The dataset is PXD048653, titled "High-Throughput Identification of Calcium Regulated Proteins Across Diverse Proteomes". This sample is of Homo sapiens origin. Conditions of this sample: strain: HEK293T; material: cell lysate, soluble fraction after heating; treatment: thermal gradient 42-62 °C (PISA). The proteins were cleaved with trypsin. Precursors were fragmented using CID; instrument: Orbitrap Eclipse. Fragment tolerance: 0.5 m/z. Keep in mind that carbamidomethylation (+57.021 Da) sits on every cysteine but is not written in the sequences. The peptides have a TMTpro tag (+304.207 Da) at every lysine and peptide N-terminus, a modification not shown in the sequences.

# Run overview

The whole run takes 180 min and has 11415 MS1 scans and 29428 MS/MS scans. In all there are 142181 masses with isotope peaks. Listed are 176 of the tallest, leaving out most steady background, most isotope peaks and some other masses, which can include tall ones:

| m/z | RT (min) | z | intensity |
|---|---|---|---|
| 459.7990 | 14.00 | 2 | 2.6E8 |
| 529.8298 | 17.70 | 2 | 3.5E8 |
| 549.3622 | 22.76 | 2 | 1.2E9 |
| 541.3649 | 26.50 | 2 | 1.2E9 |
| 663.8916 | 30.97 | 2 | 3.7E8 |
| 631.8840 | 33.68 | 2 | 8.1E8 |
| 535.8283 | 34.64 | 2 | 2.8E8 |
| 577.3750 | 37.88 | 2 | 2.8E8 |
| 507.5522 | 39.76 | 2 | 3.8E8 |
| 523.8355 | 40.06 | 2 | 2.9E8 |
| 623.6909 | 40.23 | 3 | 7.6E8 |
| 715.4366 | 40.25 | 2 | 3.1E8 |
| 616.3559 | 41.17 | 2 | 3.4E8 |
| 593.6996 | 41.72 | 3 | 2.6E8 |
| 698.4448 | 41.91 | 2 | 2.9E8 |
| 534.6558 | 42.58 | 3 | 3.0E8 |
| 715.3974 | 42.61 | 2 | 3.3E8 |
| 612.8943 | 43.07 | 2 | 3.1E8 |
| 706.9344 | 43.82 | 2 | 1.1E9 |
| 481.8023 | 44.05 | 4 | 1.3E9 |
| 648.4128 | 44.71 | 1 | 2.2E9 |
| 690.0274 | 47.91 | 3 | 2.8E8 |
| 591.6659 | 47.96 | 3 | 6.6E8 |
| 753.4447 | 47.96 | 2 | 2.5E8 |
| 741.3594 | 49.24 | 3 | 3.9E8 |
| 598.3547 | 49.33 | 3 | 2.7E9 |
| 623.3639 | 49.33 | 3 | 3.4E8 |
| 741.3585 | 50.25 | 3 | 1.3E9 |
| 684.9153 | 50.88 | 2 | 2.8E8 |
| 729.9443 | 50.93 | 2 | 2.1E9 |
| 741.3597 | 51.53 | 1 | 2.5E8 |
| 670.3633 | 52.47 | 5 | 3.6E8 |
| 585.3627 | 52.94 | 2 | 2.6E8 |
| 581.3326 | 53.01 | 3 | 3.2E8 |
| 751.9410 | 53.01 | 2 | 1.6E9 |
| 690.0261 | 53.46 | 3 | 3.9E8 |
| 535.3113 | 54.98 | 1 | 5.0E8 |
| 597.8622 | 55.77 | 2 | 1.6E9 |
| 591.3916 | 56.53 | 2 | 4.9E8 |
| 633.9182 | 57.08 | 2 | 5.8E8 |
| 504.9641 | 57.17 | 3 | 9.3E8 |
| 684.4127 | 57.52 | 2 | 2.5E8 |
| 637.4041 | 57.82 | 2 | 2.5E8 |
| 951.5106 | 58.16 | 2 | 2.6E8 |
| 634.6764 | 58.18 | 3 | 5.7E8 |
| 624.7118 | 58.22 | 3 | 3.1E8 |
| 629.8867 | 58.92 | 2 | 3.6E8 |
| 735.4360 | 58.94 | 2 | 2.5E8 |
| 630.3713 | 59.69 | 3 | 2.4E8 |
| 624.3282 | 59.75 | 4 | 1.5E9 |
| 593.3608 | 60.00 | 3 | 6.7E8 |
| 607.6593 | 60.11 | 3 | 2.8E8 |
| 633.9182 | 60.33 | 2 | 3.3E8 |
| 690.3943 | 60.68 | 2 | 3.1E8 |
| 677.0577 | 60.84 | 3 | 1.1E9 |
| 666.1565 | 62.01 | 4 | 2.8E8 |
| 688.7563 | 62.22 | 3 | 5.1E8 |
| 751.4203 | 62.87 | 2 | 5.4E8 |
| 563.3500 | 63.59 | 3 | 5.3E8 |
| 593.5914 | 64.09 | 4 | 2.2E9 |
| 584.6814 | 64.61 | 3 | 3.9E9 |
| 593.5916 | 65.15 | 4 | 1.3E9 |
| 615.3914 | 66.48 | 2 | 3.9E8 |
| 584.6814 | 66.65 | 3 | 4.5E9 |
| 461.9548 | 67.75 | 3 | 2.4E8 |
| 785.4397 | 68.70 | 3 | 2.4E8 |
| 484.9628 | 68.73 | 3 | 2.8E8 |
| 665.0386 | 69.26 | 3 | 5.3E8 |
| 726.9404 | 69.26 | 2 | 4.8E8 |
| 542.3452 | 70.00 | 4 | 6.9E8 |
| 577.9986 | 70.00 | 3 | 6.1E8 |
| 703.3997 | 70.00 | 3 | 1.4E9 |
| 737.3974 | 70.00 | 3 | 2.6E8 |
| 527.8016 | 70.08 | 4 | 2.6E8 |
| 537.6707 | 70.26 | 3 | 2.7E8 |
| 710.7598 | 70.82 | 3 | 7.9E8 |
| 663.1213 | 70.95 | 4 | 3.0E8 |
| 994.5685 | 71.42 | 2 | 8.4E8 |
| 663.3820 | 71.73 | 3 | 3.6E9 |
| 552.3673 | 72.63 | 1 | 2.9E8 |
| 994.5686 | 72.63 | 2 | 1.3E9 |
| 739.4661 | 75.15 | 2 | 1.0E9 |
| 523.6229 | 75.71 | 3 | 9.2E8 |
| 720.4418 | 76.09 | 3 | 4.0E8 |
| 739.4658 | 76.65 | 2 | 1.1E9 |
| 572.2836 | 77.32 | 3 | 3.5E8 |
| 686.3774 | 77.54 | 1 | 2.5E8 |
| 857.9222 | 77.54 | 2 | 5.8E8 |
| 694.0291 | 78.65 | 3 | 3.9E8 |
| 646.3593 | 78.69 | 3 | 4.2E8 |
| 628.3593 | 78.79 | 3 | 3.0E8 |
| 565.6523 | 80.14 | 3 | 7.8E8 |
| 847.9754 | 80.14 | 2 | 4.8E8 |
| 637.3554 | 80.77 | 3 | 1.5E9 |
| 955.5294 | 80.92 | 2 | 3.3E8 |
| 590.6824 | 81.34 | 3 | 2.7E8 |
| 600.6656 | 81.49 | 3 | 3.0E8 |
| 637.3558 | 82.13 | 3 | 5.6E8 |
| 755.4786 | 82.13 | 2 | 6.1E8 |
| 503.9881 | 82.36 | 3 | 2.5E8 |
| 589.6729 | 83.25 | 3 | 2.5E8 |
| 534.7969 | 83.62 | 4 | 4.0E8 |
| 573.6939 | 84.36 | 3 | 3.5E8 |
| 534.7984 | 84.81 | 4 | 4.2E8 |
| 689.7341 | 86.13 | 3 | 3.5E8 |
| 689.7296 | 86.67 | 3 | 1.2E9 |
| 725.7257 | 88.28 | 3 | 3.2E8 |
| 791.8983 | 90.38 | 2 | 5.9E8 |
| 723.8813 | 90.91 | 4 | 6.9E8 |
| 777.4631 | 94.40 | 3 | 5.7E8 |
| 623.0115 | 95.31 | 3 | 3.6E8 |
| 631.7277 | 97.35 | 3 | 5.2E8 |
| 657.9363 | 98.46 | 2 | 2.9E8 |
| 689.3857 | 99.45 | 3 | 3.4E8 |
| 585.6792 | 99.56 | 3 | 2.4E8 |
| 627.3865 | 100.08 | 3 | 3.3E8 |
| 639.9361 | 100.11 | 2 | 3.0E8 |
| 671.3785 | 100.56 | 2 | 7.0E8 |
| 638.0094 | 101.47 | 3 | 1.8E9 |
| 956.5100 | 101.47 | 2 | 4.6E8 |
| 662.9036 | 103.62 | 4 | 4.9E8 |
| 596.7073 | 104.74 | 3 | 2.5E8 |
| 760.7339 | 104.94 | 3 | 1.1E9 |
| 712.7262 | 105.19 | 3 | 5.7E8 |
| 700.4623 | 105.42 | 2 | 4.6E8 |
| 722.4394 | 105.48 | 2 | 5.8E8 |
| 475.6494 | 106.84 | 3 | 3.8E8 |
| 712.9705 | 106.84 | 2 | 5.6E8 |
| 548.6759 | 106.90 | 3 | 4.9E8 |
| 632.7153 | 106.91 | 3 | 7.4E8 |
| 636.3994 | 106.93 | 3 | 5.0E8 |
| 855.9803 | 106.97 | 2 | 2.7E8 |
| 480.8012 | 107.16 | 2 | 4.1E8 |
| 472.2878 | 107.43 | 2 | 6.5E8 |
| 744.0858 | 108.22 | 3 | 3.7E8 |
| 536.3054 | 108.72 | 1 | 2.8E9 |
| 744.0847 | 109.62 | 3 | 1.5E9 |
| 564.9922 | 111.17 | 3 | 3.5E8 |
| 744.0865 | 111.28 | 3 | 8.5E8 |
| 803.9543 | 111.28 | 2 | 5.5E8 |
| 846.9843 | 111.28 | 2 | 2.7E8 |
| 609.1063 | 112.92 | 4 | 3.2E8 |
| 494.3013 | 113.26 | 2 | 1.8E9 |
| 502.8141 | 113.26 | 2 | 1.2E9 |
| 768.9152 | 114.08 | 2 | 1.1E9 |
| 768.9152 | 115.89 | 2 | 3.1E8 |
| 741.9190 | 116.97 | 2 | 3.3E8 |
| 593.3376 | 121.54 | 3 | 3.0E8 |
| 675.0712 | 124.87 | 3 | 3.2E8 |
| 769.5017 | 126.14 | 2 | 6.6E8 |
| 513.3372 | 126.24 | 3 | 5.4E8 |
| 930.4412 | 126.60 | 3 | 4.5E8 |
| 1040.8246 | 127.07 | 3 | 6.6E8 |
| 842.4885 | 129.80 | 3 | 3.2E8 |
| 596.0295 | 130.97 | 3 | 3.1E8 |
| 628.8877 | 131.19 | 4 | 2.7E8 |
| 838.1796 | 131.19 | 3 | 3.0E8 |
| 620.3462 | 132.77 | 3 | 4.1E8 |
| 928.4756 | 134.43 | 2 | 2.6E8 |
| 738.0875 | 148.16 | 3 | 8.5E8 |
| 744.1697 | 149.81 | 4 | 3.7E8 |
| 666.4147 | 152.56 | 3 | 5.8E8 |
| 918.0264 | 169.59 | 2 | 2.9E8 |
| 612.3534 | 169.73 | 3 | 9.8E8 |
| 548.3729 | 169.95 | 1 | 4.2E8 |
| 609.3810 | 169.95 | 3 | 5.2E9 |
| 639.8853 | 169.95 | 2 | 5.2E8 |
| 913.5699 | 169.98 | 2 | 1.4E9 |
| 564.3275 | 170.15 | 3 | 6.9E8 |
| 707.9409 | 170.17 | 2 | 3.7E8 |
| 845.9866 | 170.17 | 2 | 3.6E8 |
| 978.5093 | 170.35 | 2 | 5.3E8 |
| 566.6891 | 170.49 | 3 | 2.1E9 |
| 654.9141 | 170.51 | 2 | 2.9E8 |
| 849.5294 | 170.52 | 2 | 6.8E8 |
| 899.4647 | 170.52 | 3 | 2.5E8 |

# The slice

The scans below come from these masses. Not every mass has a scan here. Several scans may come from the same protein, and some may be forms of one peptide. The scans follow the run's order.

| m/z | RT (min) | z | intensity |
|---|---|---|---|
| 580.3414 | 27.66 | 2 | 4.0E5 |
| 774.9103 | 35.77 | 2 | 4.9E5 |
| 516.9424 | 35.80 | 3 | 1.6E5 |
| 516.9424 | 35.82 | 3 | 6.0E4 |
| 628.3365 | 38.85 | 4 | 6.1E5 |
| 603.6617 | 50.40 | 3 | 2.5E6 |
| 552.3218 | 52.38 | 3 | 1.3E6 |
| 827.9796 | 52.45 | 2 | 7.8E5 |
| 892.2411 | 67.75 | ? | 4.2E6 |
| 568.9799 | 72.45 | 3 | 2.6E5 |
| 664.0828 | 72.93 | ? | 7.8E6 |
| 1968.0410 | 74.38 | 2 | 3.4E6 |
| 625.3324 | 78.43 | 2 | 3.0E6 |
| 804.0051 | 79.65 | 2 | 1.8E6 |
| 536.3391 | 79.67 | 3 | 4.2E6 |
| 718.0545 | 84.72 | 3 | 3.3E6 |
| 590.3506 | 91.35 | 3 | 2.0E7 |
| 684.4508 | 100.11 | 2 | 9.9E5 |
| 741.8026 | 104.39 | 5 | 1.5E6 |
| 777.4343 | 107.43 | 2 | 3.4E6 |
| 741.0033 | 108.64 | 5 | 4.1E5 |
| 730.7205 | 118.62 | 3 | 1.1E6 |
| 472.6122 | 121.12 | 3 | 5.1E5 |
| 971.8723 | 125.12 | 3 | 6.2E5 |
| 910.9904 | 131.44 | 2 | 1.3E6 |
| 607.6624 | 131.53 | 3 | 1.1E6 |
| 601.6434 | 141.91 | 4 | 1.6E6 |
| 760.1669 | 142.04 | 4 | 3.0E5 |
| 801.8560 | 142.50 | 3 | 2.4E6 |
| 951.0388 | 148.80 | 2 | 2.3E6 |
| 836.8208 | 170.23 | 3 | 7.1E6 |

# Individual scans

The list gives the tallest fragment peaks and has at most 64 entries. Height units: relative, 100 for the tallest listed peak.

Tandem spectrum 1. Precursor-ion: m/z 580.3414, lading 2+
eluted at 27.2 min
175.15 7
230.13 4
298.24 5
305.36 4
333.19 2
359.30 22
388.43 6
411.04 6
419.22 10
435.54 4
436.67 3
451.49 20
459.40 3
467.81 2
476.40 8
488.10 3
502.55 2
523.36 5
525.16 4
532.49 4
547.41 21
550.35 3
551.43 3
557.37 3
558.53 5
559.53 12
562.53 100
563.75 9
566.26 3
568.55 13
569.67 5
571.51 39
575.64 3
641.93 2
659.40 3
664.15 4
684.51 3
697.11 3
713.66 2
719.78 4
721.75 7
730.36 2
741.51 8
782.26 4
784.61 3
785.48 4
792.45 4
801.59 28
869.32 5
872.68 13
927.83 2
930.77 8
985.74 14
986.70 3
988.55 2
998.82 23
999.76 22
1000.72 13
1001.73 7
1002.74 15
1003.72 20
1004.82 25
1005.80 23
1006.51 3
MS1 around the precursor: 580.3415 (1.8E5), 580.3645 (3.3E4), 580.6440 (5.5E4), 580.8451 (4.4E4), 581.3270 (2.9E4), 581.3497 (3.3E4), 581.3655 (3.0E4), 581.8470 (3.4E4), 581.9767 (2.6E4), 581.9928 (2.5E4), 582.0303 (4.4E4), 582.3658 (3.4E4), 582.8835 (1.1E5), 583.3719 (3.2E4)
Fragment assignments:
  175.15 y1
  359.30 y3
  419.22 b1
  459.40 b2-NH3
  476.40 b2
  547.41 a3
  557.37 b3-H2O
  558.53 b3-NH3
  568.55 y5-NH3
  569.67 y5-NH3 isotope
  571.51 prec-H2O^2+
  575.64 b3
  684.51 y6
  741.51 y7
  784.61 b5-NH3
  801.59 b5
  872.68 b6
  985.74 b7
  986.70 b7 isotope
Candidate: NGVPEALR
Reliability: confident, 98%
Could also be: n/a

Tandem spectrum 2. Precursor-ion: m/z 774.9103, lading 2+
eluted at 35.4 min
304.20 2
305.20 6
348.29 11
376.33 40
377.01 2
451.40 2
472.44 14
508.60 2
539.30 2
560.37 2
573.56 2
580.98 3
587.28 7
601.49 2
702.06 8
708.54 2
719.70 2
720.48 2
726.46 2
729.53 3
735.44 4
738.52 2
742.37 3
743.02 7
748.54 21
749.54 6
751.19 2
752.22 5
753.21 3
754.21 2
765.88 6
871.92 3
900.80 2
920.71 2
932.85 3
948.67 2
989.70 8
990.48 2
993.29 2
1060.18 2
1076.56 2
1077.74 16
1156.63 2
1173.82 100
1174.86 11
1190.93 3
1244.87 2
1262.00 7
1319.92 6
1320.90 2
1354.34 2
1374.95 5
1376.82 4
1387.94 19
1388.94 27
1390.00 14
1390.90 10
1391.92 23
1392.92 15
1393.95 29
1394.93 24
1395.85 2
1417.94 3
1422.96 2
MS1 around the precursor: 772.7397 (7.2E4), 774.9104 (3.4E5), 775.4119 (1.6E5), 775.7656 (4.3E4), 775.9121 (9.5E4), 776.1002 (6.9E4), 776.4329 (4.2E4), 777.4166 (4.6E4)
Fragment assignments:
  376.33 b1
  472.44 y4
  601.49 y5
  948.67 b8
  989.70 y10
  1077.74 b9
  1173.82 y12
  1174.86 y12 isotope
  1190.93 b10
  1374.95 b12
Candidate: APSGCGGGELALR
Reliability: confident, 99%
Could also be: n/a

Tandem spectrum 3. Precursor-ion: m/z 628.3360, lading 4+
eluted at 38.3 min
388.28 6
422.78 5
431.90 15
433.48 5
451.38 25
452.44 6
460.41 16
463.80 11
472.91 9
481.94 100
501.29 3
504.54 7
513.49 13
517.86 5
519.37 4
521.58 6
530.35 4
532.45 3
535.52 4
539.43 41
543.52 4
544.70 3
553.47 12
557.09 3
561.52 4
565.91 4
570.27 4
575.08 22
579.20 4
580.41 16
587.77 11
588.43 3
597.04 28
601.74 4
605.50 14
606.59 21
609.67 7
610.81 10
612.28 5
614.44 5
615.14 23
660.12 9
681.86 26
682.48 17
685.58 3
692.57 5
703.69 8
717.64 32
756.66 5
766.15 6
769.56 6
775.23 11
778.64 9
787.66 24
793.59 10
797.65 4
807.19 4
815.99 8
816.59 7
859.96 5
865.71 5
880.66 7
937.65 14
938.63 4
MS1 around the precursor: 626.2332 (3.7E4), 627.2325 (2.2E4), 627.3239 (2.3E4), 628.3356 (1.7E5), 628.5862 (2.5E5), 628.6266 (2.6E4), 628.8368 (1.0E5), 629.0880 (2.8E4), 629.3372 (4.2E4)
Fragment assignments:
  451.38 y1
  452.44 y1 isotope
  481.94 y6^2+
  504.54 b2
  539.43 y7^2+
  575.08 y8^2+
  580.41 y2
  597.04 b10^2+
  605.50 b3
  660.12 y10^2+
  692.57 b4
  703.69 y11^2+
  717.64 b13^2+
  775.23 b14^2+
  778.64 y13-H2O^2+
  787.66 y13^2+
  793.59 b5
  815.99 y14^2+
  865.71 y5
  880.66 b6
  937.65 b7
  938.63 b7 isotope
Candidate: QATSTSGPASAVADPPSTEK
Reliability: confident, 99%
Could also be: n/a

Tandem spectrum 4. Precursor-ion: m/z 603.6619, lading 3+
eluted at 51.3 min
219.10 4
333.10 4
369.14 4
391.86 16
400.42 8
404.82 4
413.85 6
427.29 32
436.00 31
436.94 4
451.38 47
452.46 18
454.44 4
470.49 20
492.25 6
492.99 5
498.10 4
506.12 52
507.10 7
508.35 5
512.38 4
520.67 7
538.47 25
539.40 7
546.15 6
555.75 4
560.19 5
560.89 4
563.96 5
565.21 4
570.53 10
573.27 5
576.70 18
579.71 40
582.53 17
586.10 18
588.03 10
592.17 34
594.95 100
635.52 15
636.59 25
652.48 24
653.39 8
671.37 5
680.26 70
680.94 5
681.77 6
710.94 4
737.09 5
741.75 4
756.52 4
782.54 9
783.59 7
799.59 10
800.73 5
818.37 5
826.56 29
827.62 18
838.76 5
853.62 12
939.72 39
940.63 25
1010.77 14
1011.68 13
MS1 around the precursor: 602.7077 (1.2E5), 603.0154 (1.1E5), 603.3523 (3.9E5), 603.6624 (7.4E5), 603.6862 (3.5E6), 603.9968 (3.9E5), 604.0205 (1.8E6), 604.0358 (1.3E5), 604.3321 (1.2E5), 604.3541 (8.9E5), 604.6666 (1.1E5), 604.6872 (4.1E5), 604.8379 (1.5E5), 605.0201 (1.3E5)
Fragment assignments:
  400.42 y4^2+
  413.85 b5^2+
  436.00 y5^2+
  451.38 y1
  470.49 b6^2+
  506.12 b7^2+
  538.47 y2
  539.40 y2 isotope
  570.53 b8-H2O^2+
  579.71 b8^2+
  635.52 y3-NH3
  636.59 b9^2+
  652.48 y3
  653.39 y3 isotope
  680.26 b10^2+
  782.54 y4-NH3
  799.59 y4
  800.73 y4 isotope
  826.56 b5
  827.62 b5 isotope
  853.62 y5-NH3
  939.72 b6
  940.63 b6 isotope
  1010.77 b7
Candidate: FTDSAIAM[Oxidation]NSK
Reliability: confident, 99%
Could also be: n/a

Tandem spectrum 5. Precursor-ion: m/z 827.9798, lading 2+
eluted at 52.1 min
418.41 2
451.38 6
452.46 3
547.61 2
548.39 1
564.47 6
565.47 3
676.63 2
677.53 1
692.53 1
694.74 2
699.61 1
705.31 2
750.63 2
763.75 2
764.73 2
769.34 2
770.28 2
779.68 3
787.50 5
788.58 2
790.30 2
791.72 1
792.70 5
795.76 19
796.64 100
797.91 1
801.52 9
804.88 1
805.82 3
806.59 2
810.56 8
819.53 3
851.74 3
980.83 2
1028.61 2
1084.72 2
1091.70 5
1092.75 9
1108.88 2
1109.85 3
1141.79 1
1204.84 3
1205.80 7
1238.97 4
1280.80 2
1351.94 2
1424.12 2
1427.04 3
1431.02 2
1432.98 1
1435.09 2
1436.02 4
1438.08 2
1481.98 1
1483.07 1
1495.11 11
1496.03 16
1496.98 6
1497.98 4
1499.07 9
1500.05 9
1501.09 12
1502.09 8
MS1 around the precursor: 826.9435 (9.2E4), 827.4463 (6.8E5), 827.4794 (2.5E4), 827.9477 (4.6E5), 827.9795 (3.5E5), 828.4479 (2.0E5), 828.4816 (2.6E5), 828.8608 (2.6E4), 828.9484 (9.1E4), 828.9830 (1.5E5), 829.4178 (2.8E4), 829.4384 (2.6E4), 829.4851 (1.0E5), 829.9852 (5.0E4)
Fragment assignments:
  418.41 b1
  451.38 y1
  564.47 y2
  676.63 b3
  787.50 b4-H2O
  788.58 b4-H2O isotope
  1204.84 b8
Candidate: LEEESAQLK
Reliability: fairly confident, 90%
Could also be: n/a

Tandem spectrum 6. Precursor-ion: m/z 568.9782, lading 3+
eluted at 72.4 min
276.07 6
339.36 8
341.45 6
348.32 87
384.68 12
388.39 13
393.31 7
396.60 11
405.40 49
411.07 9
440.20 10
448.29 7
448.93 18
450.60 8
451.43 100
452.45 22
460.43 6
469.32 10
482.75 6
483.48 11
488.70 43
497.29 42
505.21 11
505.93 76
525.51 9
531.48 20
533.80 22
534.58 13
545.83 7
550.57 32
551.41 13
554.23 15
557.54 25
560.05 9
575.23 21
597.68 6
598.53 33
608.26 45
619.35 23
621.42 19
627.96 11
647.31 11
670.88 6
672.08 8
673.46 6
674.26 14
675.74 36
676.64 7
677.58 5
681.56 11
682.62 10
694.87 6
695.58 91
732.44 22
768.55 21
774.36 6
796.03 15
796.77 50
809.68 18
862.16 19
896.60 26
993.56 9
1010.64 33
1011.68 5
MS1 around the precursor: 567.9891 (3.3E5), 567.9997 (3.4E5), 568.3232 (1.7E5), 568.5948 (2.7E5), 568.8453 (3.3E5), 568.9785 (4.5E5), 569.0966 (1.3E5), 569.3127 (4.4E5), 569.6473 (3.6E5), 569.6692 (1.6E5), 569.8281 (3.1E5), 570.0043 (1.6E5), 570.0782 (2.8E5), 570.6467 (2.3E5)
Fragment assignments:
  348.32 y3^2+
  384.68 b4^2+
  405.40 y4^2+
  448.93 b5^2+
  451.43 y1
  452.45 y1 isotope
  460.43 y5-H2O^2+
  469.32 y5^2+
  505.93 b6^2+
  598.53 y2
  621.42 b3
  627.96 b8^2+
  695.58 y3
  768.55 b4
  809.68 y4
  896.60 b5
  1010.64 b6
  1011.68 b6 isotope
Candidate: DSNFQNPFK
Reliability: confident, 99%
Could also be: n/a

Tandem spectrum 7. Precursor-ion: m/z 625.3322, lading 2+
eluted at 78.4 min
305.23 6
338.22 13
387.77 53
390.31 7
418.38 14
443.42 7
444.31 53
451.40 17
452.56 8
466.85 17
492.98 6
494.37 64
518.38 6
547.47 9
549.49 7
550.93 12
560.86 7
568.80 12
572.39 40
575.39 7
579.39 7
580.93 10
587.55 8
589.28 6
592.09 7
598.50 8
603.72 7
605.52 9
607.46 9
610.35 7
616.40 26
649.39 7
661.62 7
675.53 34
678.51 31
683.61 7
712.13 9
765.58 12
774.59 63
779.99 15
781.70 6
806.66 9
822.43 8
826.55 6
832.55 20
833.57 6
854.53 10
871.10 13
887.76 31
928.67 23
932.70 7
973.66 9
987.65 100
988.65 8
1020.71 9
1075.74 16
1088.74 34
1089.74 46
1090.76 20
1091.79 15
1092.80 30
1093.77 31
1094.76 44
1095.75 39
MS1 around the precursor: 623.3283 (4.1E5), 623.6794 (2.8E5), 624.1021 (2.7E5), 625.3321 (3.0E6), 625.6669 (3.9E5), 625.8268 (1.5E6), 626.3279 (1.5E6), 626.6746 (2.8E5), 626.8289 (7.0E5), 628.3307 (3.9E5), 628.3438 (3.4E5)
Fragment assignments:
  305.23 y2-NH3
  390.31 a1
  418.38 b1
  549.49 b2
  572.39 y4
  616.40 prec-H2O^2+
  678.51 b3
  683.61 y5-H2O
  765.58 b4
  832.55 y6
  833.57 y6 isotope
  928.67 b5
  1075.74 b6
Candidate: IMESYFR
Reliability: fairly confident, 90%
Could also be: n/a

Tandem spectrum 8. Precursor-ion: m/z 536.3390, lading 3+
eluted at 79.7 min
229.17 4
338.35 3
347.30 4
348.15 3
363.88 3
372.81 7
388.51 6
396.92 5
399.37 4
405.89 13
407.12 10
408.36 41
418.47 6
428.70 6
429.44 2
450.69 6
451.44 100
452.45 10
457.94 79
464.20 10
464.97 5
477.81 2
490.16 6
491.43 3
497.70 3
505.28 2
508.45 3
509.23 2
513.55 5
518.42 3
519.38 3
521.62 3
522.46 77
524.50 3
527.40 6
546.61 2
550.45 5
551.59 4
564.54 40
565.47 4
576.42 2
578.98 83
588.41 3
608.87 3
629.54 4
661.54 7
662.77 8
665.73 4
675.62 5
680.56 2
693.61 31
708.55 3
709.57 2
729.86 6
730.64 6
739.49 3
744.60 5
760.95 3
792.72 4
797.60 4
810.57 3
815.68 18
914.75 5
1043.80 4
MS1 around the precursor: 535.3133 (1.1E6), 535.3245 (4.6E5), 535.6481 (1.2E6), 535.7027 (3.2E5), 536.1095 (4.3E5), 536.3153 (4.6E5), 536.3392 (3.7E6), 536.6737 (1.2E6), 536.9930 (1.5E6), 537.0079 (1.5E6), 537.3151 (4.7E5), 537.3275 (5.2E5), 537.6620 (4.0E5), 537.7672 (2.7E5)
Fragment assignments:
  408.36 b6^2+
  418.47 b1
  451.44 y1
  452.45 y1 isotope
  457.94 b7^2+
  522.46 b8^2+
  564.54 y2
  565.47 y2 isotope
  576.42 b3
  578.98 b9^2+
  675.62 y3-H2O
  693.61 y3
  744.60 b5
  792.72 y4
  797.60 b6-H2O
  815.68 b6
  914.75 b7
  1043.80 b8
Candidate: LTGPAAVELK
Reliability: confident, 99%
Could also be: n/a

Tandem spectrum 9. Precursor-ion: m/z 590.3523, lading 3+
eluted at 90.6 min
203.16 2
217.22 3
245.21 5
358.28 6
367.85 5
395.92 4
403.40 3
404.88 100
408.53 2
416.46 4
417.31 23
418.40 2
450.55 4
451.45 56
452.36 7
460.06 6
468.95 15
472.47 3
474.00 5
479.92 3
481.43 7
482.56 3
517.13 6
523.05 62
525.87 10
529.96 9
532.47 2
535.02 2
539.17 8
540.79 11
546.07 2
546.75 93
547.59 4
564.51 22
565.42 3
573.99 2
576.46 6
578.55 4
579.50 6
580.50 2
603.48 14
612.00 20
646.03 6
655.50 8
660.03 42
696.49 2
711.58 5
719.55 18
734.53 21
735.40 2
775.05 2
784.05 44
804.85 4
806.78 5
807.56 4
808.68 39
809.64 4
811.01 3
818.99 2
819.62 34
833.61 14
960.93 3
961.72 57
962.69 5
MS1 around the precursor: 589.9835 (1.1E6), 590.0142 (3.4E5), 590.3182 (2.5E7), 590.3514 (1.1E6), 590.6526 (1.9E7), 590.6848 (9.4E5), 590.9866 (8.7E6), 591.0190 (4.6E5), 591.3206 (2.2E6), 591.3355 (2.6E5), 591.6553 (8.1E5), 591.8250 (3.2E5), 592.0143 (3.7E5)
Fragment assignments:
  404.88 y4^2+
  417.31 b5^2+
  451.45 y1
  452.36 y1 isotope
  468.95 y5^2+
  481.43 b6^2+
  529.96 b7^2+
  532.47 b2
  564.51 y2
  565.42 y2 isotope
  603.48 b8^2+
  660.03 b9^2+
  711.58 y3
  734.53 b4
  735.40 b4 isotope
  808.68 y4
  809.64 y4 isotope
  833.61 b5
  961.72 b6
  962.69 b6 isotope
Candidate: INSDVQPFIK
Reliability: confident, 99%
Could also be: n/a

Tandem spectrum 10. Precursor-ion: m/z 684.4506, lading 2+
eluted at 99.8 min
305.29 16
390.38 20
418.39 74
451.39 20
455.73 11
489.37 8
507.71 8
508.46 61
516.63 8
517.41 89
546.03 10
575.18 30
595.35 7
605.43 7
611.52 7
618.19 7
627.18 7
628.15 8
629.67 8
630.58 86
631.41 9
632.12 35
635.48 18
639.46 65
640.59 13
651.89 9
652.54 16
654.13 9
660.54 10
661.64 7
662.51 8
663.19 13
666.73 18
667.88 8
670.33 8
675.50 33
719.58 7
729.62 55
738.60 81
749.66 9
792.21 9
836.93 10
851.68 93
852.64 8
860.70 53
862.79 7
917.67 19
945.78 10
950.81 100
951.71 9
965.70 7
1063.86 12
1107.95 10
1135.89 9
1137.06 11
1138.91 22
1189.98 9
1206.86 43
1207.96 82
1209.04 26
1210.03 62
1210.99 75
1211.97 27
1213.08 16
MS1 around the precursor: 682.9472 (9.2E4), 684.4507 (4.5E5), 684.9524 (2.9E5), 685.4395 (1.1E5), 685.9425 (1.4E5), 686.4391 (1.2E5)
Fragment assignments:
  390.38 a1
  418.39 b1
  451.39 y1
  489.37 a2
  508.46 y2
  517.41 b2
  630.58 b3
  631.41 b3 isotope
  639.46 y3
  640.59 y3 isotope
  675.50 prec-H2O^2+
  729.62 b4
  738.60 y4
  851.68 y5
  852.64 y5 isotope
  860.70 b5
  917.67 b6
  950.81 y6
  951.71 y6 isotope
Candidate: LVIVMGK
Reliability: confident, 99%
Could also be: n/a

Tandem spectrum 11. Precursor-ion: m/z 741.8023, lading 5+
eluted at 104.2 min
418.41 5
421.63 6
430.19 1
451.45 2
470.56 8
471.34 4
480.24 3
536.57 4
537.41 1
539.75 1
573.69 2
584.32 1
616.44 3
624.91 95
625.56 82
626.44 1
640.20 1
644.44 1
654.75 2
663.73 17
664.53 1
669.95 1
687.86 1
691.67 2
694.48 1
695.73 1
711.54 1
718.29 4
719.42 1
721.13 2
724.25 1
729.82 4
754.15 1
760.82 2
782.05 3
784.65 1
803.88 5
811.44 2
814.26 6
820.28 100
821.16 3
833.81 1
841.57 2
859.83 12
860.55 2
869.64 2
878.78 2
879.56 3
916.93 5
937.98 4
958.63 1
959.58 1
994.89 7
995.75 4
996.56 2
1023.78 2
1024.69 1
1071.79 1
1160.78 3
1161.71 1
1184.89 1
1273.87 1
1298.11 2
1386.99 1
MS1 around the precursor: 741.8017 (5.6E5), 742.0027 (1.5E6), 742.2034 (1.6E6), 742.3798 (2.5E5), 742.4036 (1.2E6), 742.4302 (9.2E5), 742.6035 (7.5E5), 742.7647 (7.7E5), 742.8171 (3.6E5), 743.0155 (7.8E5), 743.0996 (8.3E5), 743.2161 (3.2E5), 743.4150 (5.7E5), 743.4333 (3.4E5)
Fragment assignments:
  418.41 b1
  451.45 y1
  624.91 y7^2+
  663.73 b15^3+
  718.29 b10^2+
  760.82 y10^2+
  859.83 b5 or y12^2+
  937.98 b14^2+
  994.89 b15^2+
Candidate: IPEQSVLLLHACAHNPTGVDPRPEQW[Trp->Kynurenin]K
Reliability: fairly confident, 85%
Could also be: n/a

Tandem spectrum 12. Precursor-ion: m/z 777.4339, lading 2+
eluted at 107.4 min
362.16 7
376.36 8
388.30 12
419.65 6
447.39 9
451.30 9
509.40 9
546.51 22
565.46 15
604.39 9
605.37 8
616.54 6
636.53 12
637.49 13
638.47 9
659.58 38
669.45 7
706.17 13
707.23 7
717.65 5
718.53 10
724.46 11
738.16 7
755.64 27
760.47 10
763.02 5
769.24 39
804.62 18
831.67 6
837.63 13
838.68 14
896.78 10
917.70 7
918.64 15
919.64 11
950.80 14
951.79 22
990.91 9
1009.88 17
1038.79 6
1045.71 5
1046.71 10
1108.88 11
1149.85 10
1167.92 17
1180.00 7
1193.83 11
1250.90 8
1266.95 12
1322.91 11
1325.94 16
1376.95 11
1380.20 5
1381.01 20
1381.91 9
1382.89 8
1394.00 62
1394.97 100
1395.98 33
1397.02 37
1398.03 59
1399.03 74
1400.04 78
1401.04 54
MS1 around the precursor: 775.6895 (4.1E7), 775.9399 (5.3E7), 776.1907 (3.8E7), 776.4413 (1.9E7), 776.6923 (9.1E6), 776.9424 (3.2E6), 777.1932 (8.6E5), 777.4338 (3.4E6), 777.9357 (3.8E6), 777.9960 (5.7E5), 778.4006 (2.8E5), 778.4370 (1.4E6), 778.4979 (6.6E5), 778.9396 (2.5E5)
Fragment assignments:
  362.16 b1
  388.30 y3
  509.40 b2
  604.39 y5
  637.49 b3
  717.65 y6
  724.46 b4
  837.63 b5
  917.70 y8
  950.80 b6
  1045.71 y9
  1149.85 b8-NH3
Candidate: GFQSLLSEVNR
Reliability: fairly confident, 90%
Could also be: n/a

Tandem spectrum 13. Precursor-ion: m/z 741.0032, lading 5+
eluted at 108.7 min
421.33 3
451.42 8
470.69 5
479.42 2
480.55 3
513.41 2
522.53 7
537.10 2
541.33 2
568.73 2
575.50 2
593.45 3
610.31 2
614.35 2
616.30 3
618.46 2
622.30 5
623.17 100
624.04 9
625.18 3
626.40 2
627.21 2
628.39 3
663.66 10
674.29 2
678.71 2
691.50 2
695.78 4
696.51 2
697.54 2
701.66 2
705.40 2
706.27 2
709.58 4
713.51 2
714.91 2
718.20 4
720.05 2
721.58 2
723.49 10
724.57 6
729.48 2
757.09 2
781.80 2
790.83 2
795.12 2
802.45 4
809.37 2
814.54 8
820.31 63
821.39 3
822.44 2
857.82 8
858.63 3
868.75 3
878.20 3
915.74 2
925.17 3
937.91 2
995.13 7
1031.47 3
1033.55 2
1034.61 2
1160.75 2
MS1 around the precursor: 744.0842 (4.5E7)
Compared with scan 11, this peptide measures about 4.00 Da lighter. Shared peaks include that scan's b15^3+ and y1. Shifted by that mass, divided by the ion's charge: scan 11's y7^2+ to 623.17.
Fragment assignments:
  451.42 y1
  616.30 a3
  623.17 y7^2+
  663.66 b15^3+
  723.49 b17-H2O^3+
  857.82 y12^2+
Candidate: IPEQSVLLLHACAHNPTGVDPRPEQWK
Reliability: fairly confident, 85%
Could also be: n/a

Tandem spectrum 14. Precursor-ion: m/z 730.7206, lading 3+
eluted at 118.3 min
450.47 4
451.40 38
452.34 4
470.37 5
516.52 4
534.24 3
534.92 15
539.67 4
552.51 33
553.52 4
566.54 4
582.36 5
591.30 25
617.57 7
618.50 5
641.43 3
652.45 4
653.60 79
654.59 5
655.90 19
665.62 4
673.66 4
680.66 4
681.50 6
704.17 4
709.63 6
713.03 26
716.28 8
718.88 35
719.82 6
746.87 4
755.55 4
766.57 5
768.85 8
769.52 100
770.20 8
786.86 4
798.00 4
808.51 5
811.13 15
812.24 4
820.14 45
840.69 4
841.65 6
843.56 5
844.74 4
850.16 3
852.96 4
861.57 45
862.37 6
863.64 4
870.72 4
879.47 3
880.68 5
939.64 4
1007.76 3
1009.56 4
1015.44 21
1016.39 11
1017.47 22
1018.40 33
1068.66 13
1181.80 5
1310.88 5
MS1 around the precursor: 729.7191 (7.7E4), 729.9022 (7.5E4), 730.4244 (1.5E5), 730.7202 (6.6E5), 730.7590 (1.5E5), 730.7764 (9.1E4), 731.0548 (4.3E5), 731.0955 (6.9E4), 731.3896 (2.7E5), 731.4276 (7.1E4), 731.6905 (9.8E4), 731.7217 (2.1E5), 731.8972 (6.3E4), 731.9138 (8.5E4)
Fragment assignments:
  451.40 y1
  452.34 y1 isotope
  534.92 b7^2+
  552.51 y2
  553.52 y2 isotope
  591.30 b8^2+
  653.60 y3
  654.59 y3 isotope
  655.90 b9^2+
  681.50 b4
  713.03 b10^2+
  755.55 y10^2+
  766.57 y4
  769.52 b11^2+
  811.13 b12-H2O^2+
  820.14 b12^2+
  861.57 b13-H2O^2+
  863.64 y5-NH3
  880.68 y5
  939.64 b6
  1068.66 b7
  1181.80 b8
Candidate: GSTMEEELENITTK
Reliability: confident, 99%
Could also be: n/a

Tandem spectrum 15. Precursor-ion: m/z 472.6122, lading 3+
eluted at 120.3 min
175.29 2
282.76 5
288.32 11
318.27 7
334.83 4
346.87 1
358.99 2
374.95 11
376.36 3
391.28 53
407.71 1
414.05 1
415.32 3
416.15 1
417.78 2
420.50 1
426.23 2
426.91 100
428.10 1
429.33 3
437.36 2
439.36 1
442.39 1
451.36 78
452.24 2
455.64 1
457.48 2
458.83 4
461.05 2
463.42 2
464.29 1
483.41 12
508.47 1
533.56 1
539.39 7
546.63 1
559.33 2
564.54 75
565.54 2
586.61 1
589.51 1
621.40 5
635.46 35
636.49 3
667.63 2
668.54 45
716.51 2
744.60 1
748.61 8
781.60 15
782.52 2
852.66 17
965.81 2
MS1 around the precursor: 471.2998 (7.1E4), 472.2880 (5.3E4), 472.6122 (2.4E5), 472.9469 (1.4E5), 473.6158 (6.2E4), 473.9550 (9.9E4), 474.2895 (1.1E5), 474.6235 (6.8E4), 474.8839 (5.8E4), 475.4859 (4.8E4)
Fragment assignments:
  282.76 y4^2+
  288.32 y2
  318.27 y5^2+
  334.83 b3^2+
  374.95 y6^2+
  376.36 b1
  391.28 b4^2+
  426.91 b5^2+
  451.36 y3
  452.24 y3 isotope
  483.41 b6^2+
  539.39 b2
  564.54 y4
  565.54 y4 isotope
  621.40 b8^2+
  635.46 y5
  636.49 y5 isotope
  668.54 b3
  748.61 y6
  781.60 b4
  782.52 b4 isotope
  852.66 b5
Candidate: AYELALYLR
Reliability: confident, 99%
Could also be: n/a

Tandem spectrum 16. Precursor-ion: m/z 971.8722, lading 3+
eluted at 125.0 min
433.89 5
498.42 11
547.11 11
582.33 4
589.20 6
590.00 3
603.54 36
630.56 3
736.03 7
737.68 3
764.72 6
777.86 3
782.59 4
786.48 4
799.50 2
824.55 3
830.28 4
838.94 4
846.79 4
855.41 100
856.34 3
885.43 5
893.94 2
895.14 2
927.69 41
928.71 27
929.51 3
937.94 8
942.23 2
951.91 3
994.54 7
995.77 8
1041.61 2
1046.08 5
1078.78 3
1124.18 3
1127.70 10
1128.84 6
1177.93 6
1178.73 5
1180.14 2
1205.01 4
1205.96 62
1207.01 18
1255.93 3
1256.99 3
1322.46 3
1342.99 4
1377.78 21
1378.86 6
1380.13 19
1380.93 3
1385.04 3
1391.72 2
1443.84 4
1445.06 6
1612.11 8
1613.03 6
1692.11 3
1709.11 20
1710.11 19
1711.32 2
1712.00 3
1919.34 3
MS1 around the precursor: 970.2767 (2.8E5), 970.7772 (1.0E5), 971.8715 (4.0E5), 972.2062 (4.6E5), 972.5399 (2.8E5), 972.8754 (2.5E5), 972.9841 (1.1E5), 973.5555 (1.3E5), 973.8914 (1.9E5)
Fragment assignments:
  498.42 b3^2+
  547.11 b4^2+
  603.54 b5^2+
  737.68 b1
  830.28 b10^2+
  855.41 y15^2+
  927.69 y7
  928.71 y7 isotope
  937.94 b12^2+
  995.77 b3
  1127.70 y9
  1128.84 y9 isotope
  1177.93 a5
  1205.96 b5
  1207.01 b5 isotope
  1255.93 y10
  1256.99 y10 isotope
  1342.99 y11
  1443.84 y12
  1612.11 y14
  1613.03 y14 isotope
  1709.11 y15
  1710.11 y15 isotope
Candidate: KEEPLPPATSQSIPTFYFPR
Reliability: confident, 99%
Could also be: n/a

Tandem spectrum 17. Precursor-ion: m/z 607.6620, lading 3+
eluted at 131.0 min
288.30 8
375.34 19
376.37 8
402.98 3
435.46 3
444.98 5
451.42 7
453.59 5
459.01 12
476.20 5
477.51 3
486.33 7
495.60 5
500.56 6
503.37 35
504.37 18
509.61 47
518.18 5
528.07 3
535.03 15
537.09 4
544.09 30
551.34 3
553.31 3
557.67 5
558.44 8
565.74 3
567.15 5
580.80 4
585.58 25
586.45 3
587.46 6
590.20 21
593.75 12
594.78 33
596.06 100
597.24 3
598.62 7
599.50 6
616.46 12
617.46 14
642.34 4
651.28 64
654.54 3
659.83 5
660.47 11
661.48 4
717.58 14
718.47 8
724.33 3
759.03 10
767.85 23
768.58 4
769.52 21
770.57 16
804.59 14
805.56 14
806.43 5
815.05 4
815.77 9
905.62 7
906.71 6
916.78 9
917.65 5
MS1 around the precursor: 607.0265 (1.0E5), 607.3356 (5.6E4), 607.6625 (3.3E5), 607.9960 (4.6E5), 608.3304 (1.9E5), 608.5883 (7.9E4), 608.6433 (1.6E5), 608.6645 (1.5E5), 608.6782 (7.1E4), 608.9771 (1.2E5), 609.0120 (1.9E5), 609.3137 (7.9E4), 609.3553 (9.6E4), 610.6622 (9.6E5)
Fragment assignments:
  288.30 y2
  375.34 y3
  402.98 y7^2+
  459.01 b5^2+
  486.33 y4-NH3
  503.37 y4
  509.61 b6^2+
  544.09 b7-H2O^2+
  616.46 y5
  651.28 b9-H2O^2+
  654.54 b3
  717.58 y6
  767.85 b11^2+
  769.52 b4
  804.59 y7
  905.62 y8
Candidate: YVSDFTSTLQSIR
Reliability: confident, 99%
Could also be: n/a

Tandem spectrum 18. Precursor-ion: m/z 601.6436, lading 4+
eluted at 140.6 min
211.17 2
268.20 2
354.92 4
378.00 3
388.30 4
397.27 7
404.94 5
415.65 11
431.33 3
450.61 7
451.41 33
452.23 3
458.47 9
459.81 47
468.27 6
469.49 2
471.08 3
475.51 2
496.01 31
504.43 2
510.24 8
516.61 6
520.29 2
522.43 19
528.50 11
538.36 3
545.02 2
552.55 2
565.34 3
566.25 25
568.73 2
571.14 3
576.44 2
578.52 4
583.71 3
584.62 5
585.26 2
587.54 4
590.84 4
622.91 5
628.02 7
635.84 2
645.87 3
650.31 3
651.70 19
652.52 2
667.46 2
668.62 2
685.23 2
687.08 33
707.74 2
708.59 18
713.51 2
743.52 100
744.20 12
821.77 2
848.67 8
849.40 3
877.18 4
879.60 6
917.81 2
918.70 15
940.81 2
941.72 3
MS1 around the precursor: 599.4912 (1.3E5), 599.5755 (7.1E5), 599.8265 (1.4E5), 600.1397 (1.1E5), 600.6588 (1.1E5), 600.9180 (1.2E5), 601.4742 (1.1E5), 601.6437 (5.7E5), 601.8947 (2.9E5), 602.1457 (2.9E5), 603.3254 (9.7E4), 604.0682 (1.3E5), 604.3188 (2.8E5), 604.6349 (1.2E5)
Fragment assignments:
  404.94 b2^2+
  451.41 y1
  452.23 y1 isotope
  459.81 y6^2+
  504.43 y2-H2O
  516.61 y7^2+
  522.43 y2
  651.70 y3
  652.52 y3 isotope
  687.08 b7^2+
  708.59 y4
  743.52 b8^2+
  848.67 b10^2+
  877.18 b11^2+
  918.70 y6
  941.72 b12^2+
Candidate: AKPLLLQLPIGEAK
Reliability: confident, 99%
Could also be: n/a

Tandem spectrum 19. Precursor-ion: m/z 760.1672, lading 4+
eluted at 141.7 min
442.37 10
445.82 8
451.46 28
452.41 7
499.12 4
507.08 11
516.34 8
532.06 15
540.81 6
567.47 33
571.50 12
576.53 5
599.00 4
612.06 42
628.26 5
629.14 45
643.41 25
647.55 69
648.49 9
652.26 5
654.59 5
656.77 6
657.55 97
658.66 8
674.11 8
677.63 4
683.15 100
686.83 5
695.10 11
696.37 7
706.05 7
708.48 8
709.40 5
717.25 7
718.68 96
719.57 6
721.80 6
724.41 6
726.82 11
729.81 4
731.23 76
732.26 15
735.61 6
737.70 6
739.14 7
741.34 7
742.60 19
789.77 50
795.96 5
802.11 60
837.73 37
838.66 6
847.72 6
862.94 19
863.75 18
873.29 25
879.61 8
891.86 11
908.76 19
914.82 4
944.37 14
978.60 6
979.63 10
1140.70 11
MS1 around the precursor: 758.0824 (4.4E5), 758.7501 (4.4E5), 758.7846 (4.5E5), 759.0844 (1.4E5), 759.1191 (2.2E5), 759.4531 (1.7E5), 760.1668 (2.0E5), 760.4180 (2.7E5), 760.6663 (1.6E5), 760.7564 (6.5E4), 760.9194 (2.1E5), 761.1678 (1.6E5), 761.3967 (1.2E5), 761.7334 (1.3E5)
Fragment assignments:
  442.37 y2^2+
  451.46 y1
  452.41 y1 isotope
  507.08 y3^2+
  571.50 y4^2+
  612.06 b10^2+
  629.14 y5^2+
  647.55 b11^2+
  657.55 y6^2+
  683.15 b12^2+
  708.48 b4
  718.68 b13^2+
  731.23 y7^2+
  789.77 b15^2+
  802.11 y9^2+
  837.73 y10^2+
  862.94 b16^2+
  873.29 y11^2+
  891.86 b17^2+
  908.76 y12^2+
  944.37 y13^2+
  979.63 y14^2+ or b7
Candidate: SCGVSLATAAAAAAAFGDEEKK
Reliability: confident, 99%
Could also be: n/a

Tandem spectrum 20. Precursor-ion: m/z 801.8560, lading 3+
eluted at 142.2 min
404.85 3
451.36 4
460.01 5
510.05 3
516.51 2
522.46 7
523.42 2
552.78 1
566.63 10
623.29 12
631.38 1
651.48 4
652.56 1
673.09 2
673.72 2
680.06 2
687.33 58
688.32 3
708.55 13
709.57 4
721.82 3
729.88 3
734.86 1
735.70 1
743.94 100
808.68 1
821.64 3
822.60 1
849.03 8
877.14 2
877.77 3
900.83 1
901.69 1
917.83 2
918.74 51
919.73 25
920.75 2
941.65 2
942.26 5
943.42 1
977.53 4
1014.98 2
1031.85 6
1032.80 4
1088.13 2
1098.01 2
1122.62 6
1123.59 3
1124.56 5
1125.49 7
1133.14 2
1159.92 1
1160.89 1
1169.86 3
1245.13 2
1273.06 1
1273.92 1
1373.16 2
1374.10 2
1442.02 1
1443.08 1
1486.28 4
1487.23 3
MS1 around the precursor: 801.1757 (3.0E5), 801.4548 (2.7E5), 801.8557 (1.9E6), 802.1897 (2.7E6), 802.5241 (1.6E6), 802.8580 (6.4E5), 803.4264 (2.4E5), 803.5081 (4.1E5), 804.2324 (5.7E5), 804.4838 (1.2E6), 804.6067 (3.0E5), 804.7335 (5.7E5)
The same neutral mass as scan 18, at another charge, but 2 min later. Shared peaks include scan 18's b10^2+, y1, y2, y3, y4, y6, y6^2+ and y7^2+.
Fragment assignments:
  404.85 b2^2+
  451.36 y1
  460.01 y6^2+
  510.05 b4^2+
  516.51 y7^2+
  522.46 y2
  523.42 y2 isotope
  566.63 b5^2+
  623.29 b6^2+
  651.48 y3
  652.56 y3 isotope
  687.33 b7^2+
  708.55 y4
  709.57 y4 isotope
  743.94 b8^2+
  821.64 y5
  822.60 y5 isotope
  849.03 b10^2+
  918.74 y6
  919.73 y6 isotope
  977.53 b13^2+
  1031.85 y7
  1032.80 y7 isotope
  1373.16 b7
  1374.10 b7 isotope
  1486.28 b8
  1487.23 b8 isotope
Candidate: AKPLLLQLPIGEAK
Reliability: confident, 99%
Could also be: n/a

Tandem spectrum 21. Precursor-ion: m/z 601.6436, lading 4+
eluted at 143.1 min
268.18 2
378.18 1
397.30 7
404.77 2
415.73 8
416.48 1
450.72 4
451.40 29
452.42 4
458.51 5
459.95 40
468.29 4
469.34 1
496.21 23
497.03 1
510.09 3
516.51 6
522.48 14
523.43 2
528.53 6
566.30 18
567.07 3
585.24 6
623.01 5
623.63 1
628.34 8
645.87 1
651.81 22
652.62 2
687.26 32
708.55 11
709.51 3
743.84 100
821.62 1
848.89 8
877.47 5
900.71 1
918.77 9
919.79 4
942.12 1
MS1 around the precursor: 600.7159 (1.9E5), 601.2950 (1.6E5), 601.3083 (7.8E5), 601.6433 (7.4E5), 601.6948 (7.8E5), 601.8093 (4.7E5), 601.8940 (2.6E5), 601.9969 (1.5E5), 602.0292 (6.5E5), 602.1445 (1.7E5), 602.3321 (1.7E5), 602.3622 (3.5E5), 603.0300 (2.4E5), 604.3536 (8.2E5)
Same precursor as scan 18, but 2 min later. Shared peaks include that scan's b10^2+, b11^2+, y1, y2, y4, y6, y6^2+ and y7^2+.
Fragment assignments:
  451.40 y1
  452.42 y1 isotope
  459.95 y6^2+
  510.09 b4^2+
  516.51 y7^2+
  522.48 y2
  523.43 y2 isotope
  623.01 b6^2+
  687.26 b7^2+
  708.55 y4
  709.51 y4 isotope
  743.84 b8^2+
  821.62 y5
  848.89 b10^2+
  877.47 b11^2+
  918.77 y6
  919.79 y6 isotope
Candidate: AKPLLLQLPIGEAK
Reliability: confident, 99%
Could also be: n/a

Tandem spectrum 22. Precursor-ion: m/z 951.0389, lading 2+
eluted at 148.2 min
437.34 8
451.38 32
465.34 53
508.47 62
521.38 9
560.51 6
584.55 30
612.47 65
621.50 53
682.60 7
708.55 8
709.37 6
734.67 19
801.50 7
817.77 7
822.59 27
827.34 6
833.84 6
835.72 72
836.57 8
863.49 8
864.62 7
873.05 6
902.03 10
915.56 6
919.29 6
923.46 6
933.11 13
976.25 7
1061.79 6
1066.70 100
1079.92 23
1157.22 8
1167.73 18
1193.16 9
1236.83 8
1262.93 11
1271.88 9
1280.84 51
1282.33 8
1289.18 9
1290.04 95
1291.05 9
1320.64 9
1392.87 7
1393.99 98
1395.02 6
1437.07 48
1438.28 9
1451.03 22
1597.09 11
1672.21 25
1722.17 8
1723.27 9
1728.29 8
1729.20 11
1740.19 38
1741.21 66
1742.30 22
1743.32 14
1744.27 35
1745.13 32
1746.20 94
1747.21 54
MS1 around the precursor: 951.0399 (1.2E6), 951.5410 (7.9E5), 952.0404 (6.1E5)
Fragment assignments:
  437.34 a1
  451.38 y1
  465.34 b1
  508.47 y2
  584.55 a2
  612.47 b2
  621.50 y3
  734.67 y4
  817.77 y5-H2O
  822.59 b4
  835.72 y5
  836.57 y5 isotope
  1061.79 y7-H2O
  1066.70 b6
  1079.92 y7
  1167.73 b7
  1262.93 b8-H2O
  1271.88 y9-H2O
  1280.84 b8
  1290.04 y9
  1291.05 y9 isotope
  1393.99 b9
  1395.02 b9 isotope
  1437.07 y10
  1451.03 b10
Candidate: CFPLEDTLLGK
Reliability: confident, 99%
Could also be: n/a

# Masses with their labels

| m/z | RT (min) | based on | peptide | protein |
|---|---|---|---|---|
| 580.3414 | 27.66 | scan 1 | NGVPEALR | RABGAP1 |
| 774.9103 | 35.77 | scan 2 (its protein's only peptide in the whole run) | APSGCGGGELALR | ID4 (rests on one peptide) |
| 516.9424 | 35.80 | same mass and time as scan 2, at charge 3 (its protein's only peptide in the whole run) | APSGCGGGELALR | ID4 (rests on one peptide) |
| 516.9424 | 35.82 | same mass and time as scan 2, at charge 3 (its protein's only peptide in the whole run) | APSGCGGGELALR | ID4 (rests on one peptide) |
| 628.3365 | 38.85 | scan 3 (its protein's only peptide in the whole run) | QATSTSGPASAVADPPSTEK | RSRC1 (rests on one peptide) |
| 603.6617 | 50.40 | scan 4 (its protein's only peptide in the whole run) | FTDSAIAM[Oxidation]NSK | ATXN2L (rests on one peptide) |
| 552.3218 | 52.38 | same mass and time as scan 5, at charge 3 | LEEESAQLK | RABGAP1 |
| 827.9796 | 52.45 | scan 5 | LEEESAQLK | RABGAP1 |
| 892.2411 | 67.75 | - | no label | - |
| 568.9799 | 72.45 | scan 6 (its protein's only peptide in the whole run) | DSNFQNPFK | CCDC134 (rests on one peptide) |
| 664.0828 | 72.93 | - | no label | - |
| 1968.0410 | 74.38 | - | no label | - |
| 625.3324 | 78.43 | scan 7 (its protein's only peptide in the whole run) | IMESYFR | P3H1 (rests on one peptide) |
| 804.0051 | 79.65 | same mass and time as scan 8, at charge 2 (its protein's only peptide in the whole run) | LTGPAAVELK | PPP1R13B (rests on one peptide) |
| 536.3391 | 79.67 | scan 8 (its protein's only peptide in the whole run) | LTGPAAVELK | PPP1R13B (rests on one peptide) |
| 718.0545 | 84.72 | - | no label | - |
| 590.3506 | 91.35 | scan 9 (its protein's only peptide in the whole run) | INSDVQPFIK | PDSS2 (rests on one peptide) |
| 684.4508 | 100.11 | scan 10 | LVIVMGK | PFN2 |
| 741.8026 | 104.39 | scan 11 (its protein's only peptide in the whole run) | IPEQSVLLLHACAHNPTGVDPRPEQW[Trp->Kynurenin]K | GOT2 (rests on one peptide) |
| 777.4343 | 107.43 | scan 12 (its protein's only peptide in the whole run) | GFQSLLSEVNR | SERPINB8 (rests on one peptide) |
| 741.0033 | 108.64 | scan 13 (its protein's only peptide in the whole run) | IPEQSVLLLHACAHNPTGVDPRPEQWK | GOT2 (rests on one peptide) |
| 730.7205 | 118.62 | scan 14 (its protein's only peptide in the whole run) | GSTMEEELENITTK | PLA2G4A (rests on one peptide) |
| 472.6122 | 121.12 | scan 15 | AYELALYLR | PFN2 |
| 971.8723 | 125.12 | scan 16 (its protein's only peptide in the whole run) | KEEPLPPATSQSIPTFYFPR | PPP2R3B (rests on one peptide) |
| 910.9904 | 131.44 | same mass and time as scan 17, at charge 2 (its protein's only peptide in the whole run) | YVSDFTSTLQSIR | COG7 (rests on one peptide) |
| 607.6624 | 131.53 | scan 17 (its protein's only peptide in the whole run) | YVSDFTSTLQSIR | COG7 (rests on one peptide) |
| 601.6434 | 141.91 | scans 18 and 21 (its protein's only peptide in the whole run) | AKPLLLQLPIGEAK | GFM2 (rests on one peptide) |
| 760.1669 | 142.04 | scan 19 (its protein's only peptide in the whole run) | SCGVSLATAAAAAAAFGDEEKK | KDM6A (rests on one peptide) |
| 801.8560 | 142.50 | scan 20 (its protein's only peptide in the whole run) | AKPLLLQLPIGEAK | GFM2 (rests on one peptide) |
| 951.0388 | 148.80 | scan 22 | CFPLEDTLLGK | WAPL |
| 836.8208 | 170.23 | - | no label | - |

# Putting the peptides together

- Scans 1 and 5: 2 peptides of Rab GTPase-activating protein 1 (RABGAP1, Q9Y3P9). These scans cover residues 565-572 and 905-913 of its 1069 residues.
- Scans 10 and 15: 2 peptides of Isoform IIb of Profilin-2 (PFN2, P35080-2). These scans cover residues 110-116 and 128-136 of its 140 residues.